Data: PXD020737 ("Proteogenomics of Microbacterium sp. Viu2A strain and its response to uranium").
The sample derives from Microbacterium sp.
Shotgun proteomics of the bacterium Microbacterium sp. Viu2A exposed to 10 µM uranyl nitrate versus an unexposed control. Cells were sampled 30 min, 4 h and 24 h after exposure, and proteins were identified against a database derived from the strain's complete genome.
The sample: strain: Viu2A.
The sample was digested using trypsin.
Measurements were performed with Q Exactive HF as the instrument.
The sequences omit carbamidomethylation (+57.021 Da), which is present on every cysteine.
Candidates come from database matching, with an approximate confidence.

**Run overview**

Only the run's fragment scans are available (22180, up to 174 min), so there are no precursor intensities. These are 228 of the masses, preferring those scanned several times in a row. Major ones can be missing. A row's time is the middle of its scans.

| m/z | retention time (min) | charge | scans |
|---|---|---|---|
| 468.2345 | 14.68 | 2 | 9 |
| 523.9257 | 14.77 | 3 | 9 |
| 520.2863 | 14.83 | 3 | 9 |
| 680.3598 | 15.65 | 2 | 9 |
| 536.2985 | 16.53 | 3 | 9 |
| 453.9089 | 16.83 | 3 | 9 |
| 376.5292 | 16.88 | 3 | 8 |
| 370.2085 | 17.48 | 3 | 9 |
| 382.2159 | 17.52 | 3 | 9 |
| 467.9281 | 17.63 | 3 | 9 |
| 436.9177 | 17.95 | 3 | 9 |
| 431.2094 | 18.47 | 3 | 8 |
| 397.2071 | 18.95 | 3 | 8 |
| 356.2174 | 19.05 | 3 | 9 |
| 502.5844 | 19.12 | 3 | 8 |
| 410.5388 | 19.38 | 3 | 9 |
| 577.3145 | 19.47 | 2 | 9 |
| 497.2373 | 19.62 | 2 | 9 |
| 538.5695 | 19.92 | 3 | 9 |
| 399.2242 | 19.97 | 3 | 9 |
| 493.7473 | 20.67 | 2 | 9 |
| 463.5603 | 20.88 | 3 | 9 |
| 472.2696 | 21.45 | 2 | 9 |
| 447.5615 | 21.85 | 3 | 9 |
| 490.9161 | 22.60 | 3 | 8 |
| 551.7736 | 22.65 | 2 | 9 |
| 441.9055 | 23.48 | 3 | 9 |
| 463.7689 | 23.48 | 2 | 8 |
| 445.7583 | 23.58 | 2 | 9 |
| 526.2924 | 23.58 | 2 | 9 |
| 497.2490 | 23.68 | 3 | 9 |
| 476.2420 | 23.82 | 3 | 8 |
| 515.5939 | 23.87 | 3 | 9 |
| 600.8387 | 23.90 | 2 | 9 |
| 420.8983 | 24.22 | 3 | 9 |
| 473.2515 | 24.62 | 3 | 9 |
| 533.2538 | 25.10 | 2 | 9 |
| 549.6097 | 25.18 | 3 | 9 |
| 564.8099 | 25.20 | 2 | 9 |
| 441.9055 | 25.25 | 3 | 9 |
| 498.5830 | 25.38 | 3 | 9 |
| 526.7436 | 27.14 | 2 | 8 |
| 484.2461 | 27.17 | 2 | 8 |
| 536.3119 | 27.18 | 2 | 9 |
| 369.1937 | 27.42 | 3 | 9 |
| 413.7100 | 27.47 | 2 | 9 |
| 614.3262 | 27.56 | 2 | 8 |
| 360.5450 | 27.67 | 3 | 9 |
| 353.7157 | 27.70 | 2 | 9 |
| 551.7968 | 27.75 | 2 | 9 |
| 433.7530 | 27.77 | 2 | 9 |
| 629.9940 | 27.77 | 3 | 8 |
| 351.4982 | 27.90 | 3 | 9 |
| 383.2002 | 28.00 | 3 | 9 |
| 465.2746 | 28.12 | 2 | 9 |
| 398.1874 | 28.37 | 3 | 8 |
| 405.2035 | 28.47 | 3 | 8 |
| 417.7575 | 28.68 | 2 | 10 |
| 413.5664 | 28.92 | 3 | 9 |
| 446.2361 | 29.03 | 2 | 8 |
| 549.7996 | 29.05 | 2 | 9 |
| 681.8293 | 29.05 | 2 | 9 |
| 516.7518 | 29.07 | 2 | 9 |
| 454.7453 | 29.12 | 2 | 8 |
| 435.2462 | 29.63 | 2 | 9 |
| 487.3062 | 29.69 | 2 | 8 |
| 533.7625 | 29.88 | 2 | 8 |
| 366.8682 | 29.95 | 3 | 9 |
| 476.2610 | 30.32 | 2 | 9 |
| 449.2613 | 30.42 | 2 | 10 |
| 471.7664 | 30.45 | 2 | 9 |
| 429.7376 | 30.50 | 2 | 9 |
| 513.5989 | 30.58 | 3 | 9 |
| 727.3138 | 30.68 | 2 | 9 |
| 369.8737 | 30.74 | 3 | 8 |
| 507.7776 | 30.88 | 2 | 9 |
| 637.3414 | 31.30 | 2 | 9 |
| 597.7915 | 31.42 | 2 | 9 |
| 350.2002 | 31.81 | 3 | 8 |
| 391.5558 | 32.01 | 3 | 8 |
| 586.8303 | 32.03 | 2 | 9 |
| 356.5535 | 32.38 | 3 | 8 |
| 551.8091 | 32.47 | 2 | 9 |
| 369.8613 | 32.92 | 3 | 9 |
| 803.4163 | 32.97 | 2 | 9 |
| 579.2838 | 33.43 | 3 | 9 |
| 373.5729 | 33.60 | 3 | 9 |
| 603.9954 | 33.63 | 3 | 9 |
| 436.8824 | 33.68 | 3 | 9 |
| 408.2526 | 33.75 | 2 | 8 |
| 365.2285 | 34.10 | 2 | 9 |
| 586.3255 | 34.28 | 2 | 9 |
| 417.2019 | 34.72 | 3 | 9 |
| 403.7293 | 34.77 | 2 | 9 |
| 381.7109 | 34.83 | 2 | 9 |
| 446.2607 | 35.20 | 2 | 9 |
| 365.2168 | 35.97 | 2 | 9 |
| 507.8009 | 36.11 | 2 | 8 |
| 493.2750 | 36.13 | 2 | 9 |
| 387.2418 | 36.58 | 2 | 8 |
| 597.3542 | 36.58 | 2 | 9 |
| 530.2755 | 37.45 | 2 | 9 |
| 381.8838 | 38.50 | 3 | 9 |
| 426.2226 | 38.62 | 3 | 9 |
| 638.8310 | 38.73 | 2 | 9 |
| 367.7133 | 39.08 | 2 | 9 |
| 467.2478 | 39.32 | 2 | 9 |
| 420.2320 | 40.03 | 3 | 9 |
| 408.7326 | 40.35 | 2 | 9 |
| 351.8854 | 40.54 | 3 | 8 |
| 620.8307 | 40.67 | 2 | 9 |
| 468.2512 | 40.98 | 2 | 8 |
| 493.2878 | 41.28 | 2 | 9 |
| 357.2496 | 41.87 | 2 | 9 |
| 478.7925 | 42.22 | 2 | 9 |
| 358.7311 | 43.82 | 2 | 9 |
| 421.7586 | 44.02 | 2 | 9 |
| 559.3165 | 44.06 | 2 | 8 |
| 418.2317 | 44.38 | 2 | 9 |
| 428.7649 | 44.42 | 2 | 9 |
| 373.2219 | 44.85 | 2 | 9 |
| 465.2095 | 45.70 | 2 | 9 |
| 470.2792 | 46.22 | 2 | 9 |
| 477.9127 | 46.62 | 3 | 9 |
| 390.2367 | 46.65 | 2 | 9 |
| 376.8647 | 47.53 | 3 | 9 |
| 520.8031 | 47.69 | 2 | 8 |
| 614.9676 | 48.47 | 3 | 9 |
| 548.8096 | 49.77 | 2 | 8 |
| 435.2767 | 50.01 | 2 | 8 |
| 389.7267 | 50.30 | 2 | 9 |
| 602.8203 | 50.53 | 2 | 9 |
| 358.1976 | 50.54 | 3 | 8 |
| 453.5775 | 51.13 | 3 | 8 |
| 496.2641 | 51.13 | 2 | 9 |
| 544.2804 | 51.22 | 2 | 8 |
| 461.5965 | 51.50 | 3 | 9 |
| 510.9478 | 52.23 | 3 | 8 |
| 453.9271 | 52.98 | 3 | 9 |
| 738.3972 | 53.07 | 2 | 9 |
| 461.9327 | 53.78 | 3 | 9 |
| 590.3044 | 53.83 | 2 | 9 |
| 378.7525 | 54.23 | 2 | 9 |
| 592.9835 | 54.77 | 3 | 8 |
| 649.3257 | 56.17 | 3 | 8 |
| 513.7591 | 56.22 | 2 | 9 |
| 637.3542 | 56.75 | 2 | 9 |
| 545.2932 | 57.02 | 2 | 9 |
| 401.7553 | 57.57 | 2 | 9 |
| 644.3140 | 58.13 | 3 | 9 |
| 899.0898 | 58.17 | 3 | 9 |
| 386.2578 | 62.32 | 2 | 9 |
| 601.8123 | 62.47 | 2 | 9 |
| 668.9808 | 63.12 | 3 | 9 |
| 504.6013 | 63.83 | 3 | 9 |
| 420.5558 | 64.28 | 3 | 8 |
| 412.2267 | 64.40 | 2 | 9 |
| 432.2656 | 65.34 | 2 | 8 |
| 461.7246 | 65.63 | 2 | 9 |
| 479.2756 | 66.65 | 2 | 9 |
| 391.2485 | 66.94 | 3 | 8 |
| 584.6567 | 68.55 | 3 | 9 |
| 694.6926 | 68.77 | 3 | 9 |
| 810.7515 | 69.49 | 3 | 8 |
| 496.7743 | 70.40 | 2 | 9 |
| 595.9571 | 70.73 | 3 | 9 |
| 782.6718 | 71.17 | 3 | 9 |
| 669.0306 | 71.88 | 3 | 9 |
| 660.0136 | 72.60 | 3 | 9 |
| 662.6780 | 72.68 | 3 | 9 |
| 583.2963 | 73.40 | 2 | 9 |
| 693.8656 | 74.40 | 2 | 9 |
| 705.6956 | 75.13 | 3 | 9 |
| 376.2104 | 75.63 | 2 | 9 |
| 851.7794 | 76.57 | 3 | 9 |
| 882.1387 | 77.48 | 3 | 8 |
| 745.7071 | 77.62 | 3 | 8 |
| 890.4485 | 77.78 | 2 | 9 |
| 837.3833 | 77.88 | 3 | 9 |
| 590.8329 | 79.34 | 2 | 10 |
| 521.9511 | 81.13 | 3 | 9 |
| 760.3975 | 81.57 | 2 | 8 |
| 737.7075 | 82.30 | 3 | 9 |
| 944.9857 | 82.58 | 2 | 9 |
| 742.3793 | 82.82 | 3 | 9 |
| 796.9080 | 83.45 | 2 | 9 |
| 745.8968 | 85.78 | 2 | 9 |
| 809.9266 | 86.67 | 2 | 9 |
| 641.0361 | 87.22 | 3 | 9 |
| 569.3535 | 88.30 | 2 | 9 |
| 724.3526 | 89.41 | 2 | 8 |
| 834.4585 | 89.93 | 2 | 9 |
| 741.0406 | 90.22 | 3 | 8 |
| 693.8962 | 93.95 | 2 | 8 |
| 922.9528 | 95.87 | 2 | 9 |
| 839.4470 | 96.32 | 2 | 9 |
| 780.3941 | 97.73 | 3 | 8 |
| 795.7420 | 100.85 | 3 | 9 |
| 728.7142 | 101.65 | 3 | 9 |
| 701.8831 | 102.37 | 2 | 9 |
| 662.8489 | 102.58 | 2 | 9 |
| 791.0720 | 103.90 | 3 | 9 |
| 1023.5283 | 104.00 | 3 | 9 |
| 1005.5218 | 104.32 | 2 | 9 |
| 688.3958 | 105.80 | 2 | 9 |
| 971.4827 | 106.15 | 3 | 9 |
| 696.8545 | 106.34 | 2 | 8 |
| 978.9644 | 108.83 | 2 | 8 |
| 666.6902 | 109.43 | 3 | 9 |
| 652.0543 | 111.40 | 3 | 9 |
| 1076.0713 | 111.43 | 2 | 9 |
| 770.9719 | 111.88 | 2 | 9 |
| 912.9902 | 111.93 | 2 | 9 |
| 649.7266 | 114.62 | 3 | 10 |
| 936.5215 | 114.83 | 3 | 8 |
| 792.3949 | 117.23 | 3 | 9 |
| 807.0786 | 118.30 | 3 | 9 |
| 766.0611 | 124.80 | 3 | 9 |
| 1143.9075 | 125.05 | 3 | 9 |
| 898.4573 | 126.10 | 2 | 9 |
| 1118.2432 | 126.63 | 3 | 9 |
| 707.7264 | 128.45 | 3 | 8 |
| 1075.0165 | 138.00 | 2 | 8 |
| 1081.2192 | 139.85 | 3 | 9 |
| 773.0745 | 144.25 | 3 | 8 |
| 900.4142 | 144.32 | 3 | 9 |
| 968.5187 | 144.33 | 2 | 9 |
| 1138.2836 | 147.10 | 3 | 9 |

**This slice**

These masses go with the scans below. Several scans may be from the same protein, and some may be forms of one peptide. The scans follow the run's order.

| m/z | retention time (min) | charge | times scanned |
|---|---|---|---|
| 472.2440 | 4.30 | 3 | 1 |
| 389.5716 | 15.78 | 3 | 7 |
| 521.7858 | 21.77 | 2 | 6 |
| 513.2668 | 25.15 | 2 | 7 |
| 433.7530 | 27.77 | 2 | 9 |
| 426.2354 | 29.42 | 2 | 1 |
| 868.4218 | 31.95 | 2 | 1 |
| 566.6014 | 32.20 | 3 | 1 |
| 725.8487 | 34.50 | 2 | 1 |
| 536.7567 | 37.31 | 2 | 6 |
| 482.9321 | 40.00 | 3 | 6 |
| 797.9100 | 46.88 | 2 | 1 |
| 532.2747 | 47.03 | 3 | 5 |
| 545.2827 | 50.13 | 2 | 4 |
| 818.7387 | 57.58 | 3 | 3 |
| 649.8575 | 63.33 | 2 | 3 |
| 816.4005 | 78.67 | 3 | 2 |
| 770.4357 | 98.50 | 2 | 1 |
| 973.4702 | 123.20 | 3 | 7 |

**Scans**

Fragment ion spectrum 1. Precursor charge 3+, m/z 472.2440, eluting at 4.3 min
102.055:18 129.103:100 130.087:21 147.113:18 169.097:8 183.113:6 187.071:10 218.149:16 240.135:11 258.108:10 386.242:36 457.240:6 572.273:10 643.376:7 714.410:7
Plausible peptides:
#1 KADAADEAEKPAAK 0.99
From: Trigger factor (tig, A0A4Y4B2X6, Microbacterium maritypicum)
Annotation: imm(E) at 102.055, y1-H2O at 129.103, y1-NH3 at 130.087, y1 at 147.113, internal-PA at 169.097, b2-NH3 at 183.113, internal-AD at 187.071, y2 at 218.149, internal-PAA at 240.135, internal-ADA at 258.108, y4 at 386.242, b5 at 457.240, b6 at 572.273, y6 at 643.376, y7 at 714.410

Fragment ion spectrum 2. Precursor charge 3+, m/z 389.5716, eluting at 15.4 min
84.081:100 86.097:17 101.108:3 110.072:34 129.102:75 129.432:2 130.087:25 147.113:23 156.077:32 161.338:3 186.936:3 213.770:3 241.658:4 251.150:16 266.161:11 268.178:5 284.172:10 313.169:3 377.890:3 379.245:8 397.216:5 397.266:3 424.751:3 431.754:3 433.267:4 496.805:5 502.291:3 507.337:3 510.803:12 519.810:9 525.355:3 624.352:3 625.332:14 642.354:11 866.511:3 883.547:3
Plausible peptides: unassigned

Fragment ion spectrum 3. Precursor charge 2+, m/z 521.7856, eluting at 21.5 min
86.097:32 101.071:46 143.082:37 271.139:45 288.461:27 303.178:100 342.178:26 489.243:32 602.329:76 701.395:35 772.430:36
Plausible peptides:
#1 AAQAVIADQR 0.99
From: Ribose-5-phosphate isomerase (NMQ05_09360, A0ACD4B1J0, Microbacterium maritypicum)
Annotation: imm(L/I) at 86.097, imm(Q) at 101.071, b2 at 143.082, b3 at 271.139, y2 at 303.178, b4 at 342.178, y4 at 489.243, y5 at 602.329, y6 at 701.395, y7 at 772.430

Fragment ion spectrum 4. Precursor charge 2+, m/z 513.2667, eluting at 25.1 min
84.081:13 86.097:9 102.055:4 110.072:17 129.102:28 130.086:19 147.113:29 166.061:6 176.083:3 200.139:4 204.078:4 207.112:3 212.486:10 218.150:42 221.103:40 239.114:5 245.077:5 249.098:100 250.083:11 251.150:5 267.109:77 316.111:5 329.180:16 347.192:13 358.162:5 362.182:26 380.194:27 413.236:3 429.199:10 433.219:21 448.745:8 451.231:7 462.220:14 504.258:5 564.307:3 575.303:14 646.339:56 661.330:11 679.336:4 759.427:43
Plausible peptides:
#1 EHLAIDEAK 0.99
From: 30S ribosomal protein S2 (rpsB, A0ACD4B1K3, Microbacterium maritypicum)
Annotation: imm(K-NH3) at 84.081, imm(L/I) at 86.097, a1 at 102.055, imm(H) at 110.072, y1-H2O at 129.102, y1-NH3 at 130.086, y1 at 147.113, y2-H2O at 200.139, y2 at 218.150, a2 at 239.114, internal-DE at 245.077, b2-H2O at 249.098, internal-HL at 251.150, b2 at 267.109, internal-DEA at 316.111, y3-H2O at 329.180, y3 at 347.192, internal-IDE at 358.162, b3-H2O at 362.182, b3 at 380.194, internal-LAID at 413.236, internal-AIDE at 429.199, b4-H2O at 433.219, y8²⁺ at 448.745, b4 at 451.231, y4 at 462.220, precursor-H2O²⁺ at 504.258, y5 at 575.303, y6 at 646.339, b6-H2O at 661.330, b6 at 679.336, y7 at 759.427

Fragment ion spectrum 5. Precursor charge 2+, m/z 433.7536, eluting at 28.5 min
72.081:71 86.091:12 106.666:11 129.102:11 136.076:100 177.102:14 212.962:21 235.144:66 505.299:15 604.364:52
Plausible peptides:
#1 VYVTSVAK 0.90
From: Transcription termination/antitermination protein NusA (nusA, A0A4Y4B6R1, Microbacterium maritypicum)
Annotation: imm(V) at 72.081, y1-H2O at 129.102, imm(Y) at 136.076, a2 at 235.144, y5 at 505.299, y6 at 604.364

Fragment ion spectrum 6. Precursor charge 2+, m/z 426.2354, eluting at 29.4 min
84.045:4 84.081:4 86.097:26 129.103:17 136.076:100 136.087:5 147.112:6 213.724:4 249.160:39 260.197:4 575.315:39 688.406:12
Plausible peptides:
#1 YLGNSGLK 0.99
From: Aldo/keto reductase family protein (NMQ05_16150, A0ACD4B5G6, Microbacterium maritypicum)
Annotation: imm(K-NH3) at 84.081, imm(L/I) at 86.097, y1-H2O at 129.103, imm(Y) at 136.076, y1 at 147.112, a2 at 249.160, y2 at 260.197, y6 at 575.315, y7 at 688.406

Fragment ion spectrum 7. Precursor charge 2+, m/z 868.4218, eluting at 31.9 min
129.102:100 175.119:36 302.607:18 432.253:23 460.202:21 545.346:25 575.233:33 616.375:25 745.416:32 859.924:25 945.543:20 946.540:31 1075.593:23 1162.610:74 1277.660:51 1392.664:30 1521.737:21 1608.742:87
Plausible peptides:
#1 KSEDDSESIEALKER 0.99
From: dUTPase (MLI01_19680, A0A4Y4BB40, Microbacterium maritypicum)
Annotation: y1 at 175.119, y3 at 432.253, b4 at 460.202, y4 at 545.346, b5 at 575.233, y5 at 616.375, y6 at 745.416, precursor-NH3²⁺ at 859.924, y8 at 945.543

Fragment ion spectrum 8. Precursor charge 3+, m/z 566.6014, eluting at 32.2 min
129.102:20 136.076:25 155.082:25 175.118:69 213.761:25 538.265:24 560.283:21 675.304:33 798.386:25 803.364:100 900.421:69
Plausible peptides:
#1 LDHTAPYPGADAEGQR 0.90
From: tRNA-dihydrouridine synthase (dusB, A0AAD4A0G5, Microbacterium maritypicum)
Annotation: imm(Y) at 136.076, internal-PG at 155.082, y1 at 175.118, b5 at 538.265, y5 at 560.283, y6 at 675.304, b7 at 798.386, y8 at 803.364, y9 at 900.421

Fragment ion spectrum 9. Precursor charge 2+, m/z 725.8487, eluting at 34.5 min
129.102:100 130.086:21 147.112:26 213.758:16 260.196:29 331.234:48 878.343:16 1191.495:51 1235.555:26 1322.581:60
Relative to scan 7, this peptide measures about 285.15 Da lighter. Moved by the same mass: that scan's y3 to 147.112 (y1 here), y4 to 260.196 (y2 here), y5 to 331.234 (y3 here).
Plausible peptides:
#1 KSEDDSESIEALK 0.99
From: dUTPase (MLI01_19680, A0A4Y4BB40, Microbacterium maritypicum)
Annotation: y1-H2O at 129.102, y1-NH3 at 130.086, y1 at 147.112, y2 at 260.196, y3 at 331.234, b8 at 878.343, b11 at 1191.495, y11 at 1235.555, y12 at 1322.581

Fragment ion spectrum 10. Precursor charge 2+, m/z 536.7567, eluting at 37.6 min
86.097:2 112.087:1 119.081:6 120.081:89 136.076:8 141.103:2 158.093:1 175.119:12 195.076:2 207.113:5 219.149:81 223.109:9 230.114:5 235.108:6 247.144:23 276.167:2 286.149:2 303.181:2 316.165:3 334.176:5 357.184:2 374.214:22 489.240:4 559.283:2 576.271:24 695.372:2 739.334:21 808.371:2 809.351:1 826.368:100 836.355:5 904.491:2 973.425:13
Plausible peptides:
#1 VFSYSDAQR 0.99
From: Catalase (NMQ05_17620, A0ACD4B5A3, Microbacterium maritypicum)
Annotation: imm(R-NH3) at 112.087, imm(F) at 120.081, imm(Y) at 136.076, y1-NH3 at 158.093, y1 at 175.119, internal-FS-CO at 207.113, a2 at 219.149, internal-FS at 235.108, b2 at 247.144, y2-NH3 at 286.149, y2 at 303.181, b3-H2O at 316.165, b3 at 334.176, y3-NH3 at 357.184, y3 at 374.214, y4 at 489.240, y5 at 576.271, y6 at 739.334, y7 at 826.368

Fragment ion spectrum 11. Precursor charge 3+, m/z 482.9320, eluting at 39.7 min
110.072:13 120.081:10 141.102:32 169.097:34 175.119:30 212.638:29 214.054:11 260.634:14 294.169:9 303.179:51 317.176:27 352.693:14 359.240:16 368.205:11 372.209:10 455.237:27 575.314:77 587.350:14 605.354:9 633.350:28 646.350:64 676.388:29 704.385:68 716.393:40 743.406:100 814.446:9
Plausible peptides:
#1 HREPLAPASEIAR 0.99
From: phosphoenolpyruvate--glycerone phosphotransferase (dhaK, A0AAJ6AQX5, Microbacterium maritypicum)
Annotation: imm(H) at 110.072, internal-AP-CO at 141.102, internal-AP at 169.097, y1 at 175.119, b4²⁺ at 260.634, b2 at 294.169, b5²⁺ at 317.176, b6²⁺ at 352.693, y3 at 359.240, y7²⁺ at 372.209, y5 at 575.314, a5 at 605.354, b5 at 633.350, y6 at 646.350, a6 at 676.388, b6 at 704.385, y7 at 743.406, y8 at 814.446

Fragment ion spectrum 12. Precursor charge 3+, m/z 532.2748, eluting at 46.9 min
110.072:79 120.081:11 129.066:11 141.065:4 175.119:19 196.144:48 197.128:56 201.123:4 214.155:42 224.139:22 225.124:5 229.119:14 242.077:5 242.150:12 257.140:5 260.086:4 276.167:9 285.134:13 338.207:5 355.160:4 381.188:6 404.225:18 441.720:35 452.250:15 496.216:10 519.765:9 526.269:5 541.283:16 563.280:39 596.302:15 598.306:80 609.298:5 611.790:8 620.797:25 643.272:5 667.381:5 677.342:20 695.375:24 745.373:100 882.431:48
Plausible peptides:
#1 QLLDSGVHFGHQTR 0.99
From: 30S ribosomal protein S2 (rpsB, A0ACD4B1K3, Microbacterium maritypicum)
Annotation: imm(H) at 110.072, imm(F) at 120.081, y1 at 175.119, internal-LD-CO at 201.123, a2 at 214.155, b2-H2O at 224.139, b2-NH3 at 225.124, internal-LD at 229.119, internal-DSG-H2O at 242.077, b2 at 242.150, internal-HF-CO at 257.140, internal-DSG at 260.086, y2 at 276.167, internal-HF at 285.134, b3-NH3 at 338.207, internal-SGVH at 381.188, y3 at 404.225, y7²⁺ at 441.720, b4-H2O at 452.250, y9²⁺ at 519.765, precursor-H2O³⁺ at 526.269, y4 at 541.283, y10²⁺ at 563.280, b11²⁺ at 596.302, y5 at 598.306, y11-H2O²⁺ at 611.790, y11²⁺ at 620.797, y12²⁺ at 677.342, b7-H2O at 695.375, y6 at 745.373, y7 at 882.431

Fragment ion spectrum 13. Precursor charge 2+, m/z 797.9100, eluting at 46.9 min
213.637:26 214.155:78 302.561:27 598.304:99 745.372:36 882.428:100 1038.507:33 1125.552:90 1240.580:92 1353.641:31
Same neutral mass as scan 12, in a different charge state and at about the same time. Recurring here: that scan's y5, y6 and y7.
Plausible peptides:
#1 QLLDSGVHFGHQTR 0.99
From: 30S ribosomal protein S2 (rpsB, A0ACD4B1K3, Microbacterium maritypicum)
Annotation: a2 at 214.155, y5 at 598.304, y6 at 745.372, y7 at 882.428, y9 at 1038.507, y10 at 1125.552, y11 at 1240.580

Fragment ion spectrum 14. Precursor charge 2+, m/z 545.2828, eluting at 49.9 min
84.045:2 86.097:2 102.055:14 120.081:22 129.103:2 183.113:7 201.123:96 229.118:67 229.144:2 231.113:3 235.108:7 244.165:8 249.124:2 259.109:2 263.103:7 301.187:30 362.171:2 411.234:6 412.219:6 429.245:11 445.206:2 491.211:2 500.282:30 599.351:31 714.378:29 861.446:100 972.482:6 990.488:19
Plausible peptides:
#1 VEFDVAQGPK 0.99
From: Cold-shock protein (NMQ05_00255, A0ACD4B6E2, Microbacterium maritypicum)
Annotation: imm(E-H2O) at 84.045, imm(E) at 102.055, imm(F) at 120.081, y1-H2O at 129.103, a2 at 201.123, b2 at 229.118, internal-FD-CO at 235.108, y2 at 244.165, internal-FD at 263.103, y3 at 301.187, internal-FDV at 362.171, y4-H2O at 411.234, y4-NH3 at 412.219, y4 at 429.245, b4 at 491.211, y5 at 500.282, y6 at 599.351, y7 at 714.378, y8 at 861.446, y9-H2O at 972.482, y9 at 990.488

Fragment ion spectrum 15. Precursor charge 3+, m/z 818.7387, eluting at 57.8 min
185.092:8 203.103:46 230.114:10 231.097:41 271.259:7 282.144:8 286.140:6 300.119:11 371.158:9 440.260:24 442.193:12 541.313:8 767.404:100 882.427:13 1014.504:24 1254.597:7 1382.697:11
Plausible peptides:
#1 TESAAVDPTTVKDSGIDPETPPRA 0.90
From: Sec-independent protein translocase protein TatA (tatA, A0AAJ5VE51, Microbacterium maritypicum)
Annotation: a2 at 203.103, internal-SAA at 230.114, b2 at 231.097, internal-AVD at 286.140, b3-H2O at 300.119, b4-H2O at 371.158, y4 at 440.260, b5-H2O at 442.193, y5 at 541.313, y7 at 767.404, y8 at 882.427, y12 at 1254.597, y13 at 1382.697

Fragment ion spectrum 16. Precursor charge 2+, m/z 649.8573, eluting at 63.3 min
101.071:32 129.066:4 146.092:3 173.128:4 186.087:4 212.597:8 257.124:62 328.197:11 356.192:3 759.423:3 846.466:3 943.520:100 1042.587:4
Plausible peptides:
#1 AGQVPSIVEAATR 0.90
From: Alanine--tRNA ligase (alaS, A0A4Y4BA70, Microbacterium maritypicum)
Annotation: a2 at 101.071, b2 at 129.066, internal-GQ at 186.087, b3 at 257.124, a4 at 328.197, b4 at 356.192, y8 at 846.466, y9 at 943.520, y10 at 1042.587

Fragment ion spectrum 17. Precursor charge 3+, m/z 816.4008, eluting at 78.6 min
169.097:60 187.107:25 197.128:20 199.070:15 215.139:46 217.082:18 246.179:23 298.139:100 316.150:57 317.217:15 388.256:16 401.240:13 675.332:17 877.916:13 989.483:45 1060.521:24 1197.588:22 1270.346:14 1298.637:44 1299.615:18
Plausible peptides:
#1 VSEITYGNWVTHASQVGDDAAVK 0.99
From: Aldo/keto reductase family protein (NMQ05_16150, A0ACD4B5G6, Microbacterium maritypicum)
Annotation: b2-H2O at 169.097, b2 at 187.107, internal-IT-H2O at 197.128, internal-SE-H2O at 199.070, internal-IT at 215.139, internal-SE at 217.082, y2 at 246.179, b3-H2O at 298.139, b3 at 316.150, y3 at 317.217, y4 at 388.256, y7 at 675.332, y17²⁺ at 877.916, y10 at 989.483, y11 at 1060.521, y12 at 1197.588, y13 at 1298.637

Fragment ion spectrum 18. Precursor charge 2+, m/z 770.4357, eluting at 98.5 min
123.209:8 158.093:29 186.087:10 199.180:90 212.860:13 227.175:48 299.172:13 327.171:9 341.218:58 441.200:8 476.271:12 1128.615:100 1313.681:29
Plausible peptides:
#1 LINAPEDVLVESLK 0.90
From: phosphoenolpyruvate--glycerone phosphotransferase (dhaK, A0AAJ6AQX5, Microbacterium maritypicum)
Annotation: internal-NA-CO at 158.093, internal-NA at 186.087, a2 at 199.180, b2 at 227.175, internal-INA at 299.172, b3 at 341.218, internal-PEDV at 441.200, y4 at 476.271, y10 at 1128.615

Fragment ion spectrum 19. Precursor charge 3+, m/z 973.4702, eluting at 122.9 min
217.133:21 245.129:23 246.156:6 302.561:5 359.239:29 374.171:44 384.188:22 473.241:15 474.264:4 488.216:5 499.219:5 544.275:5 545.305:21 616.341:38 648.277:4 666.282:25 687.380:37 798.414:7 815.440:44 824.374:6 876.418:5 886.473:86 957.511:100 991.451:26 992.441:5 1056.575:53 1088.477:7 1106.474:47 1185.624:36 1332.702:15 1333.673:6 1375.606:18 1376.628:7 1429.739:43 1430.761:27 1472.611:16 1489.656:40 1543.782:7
Plausible peptides:
#1 PETHSNPLDDPTANPFEVAAQAAADIAR 0.99
From: Purine-nucleoside phosphorylase (NMQ05_06340, A0ACD4BA13, Microbacterium maritypicum)
Annotation: internal-PF-CO at 217.133, internal-PF at 245.129, y2 at 246.156, y3 at 359.239, internal-PFE at 374.171, internal-PTAN at 384.188, internal-PFEV at 473.241, y4 at 474.264, internal-NPFE at 488.216, internal-PFEVA at 544.275, y5 at 545.305, y6 at 616.341, b6-H2O at 648.277, b6 at 666.282, y7 at 687.380, y8-NH3 at 798.414, y8 at 815.440, b8 at 876.418, y9 at 886.473, y10 at 957.511, b9 at 991.451, y11 at 1056.575, b10-H2O at 1088.477, b10 at 1106.474, y12 at 1185.624, y13 at 1332.702, b13 at 1375.606, y14 at 1429.739, b14-NH3 at 1472.611, b14 at 1489.656, y15 at 1543.782

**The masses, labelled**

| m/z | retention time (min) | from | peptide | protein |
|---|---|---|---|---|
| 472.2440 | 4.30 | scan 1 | KADAADEAEKPAAK | tig |
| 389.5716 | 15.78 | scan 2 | not assigned | - |
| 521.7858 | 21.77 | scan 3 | AAQAVIADQR | Ribose-5-phosphate isomerase (A0ACD4B1J0) |
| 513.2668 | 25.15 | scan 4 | EHLAIDEAK | rpsB |
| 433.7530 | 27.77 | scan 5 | VYVTSVAK | nusA |
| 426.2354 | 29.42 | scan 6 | YLGNSGLK | Aldo/keto reductase family protein (A0ACD4B5G6) |
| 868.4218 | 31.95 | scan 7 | KSEDDSESIEALKER | dUTPase (A0A4Y4BB40) |
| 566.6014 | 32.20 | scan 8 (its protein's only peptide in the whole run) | LDHTAPYPGADAEGQR | dusB (rests on one peptide) |
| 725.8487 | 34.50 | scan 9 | KSEDDSESIEALK | dUTPase (A0A4Y4BB40) |
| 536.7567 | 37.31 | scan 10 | VFSYSDAQR | Catalase (A0ACD4B5A3) |
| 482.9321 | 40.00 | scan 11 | HREPLAPASEIAR | dhaK |
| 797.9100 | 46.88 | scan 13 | QLLDSGVHFGHQTR | rpsB |
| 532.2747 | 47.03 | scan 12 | QLLDSGVHFGHQTR | rpsB |
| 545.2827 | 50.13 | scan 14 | VEFDVAQGPK | Cold-shock protein (A0ACD4B6E2) |
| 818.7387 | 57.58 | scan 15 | TESAAVDPTTVKDSGIDPETPPRA | tatA |
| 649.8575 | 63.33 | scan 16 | AGQVPSIVEAATR | alaS |
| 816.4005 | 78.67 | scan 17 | VSEITYGNWVTHASQVGDDAAVK | Aldo/keto reductase family protein (A0ACD4B5G6) |
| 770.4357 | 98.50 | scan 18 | LINAPEDVLVESLK | dhaK |
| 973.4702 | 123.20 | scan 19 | PETHSNPLDDPTANPFEVAAQAAADIAR | Purine-nucleoside phosphorylase (A0ACD4BA13) |

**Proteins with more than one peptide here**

- Scans 4, 12 and 13: 2 peptides of 30S ribosomal protein S2 (rpsB, A0ACD4B1K3, Microbacterium maritypicum). These scans cover residues 8-21 and 170-178 of its 316 residues.
- Scans 6 and 17: 2 peptides of Aldo/keto reductase family protein (NMQ05_16150, A0ACD4B5G6, Microbacterium maritypicum). These scans cover residues 6-36 of its 337 residues.
- Scans 7 and 9: 2 peptides of dUTPase (MLI01_19680, A0A4Y4BB40, Microbacterium maritypicum). These scans cover residues 38-52 of its 125 residues.
- Scans 11 and 18: 2 peptides of phosphoenolpyruvate--glycerone phosphotransferase (dhaK, A0AAJ6AQX5, Microbacterium maritypicum). These scans cover residues 4-17 and 224-236 of its 330 residues.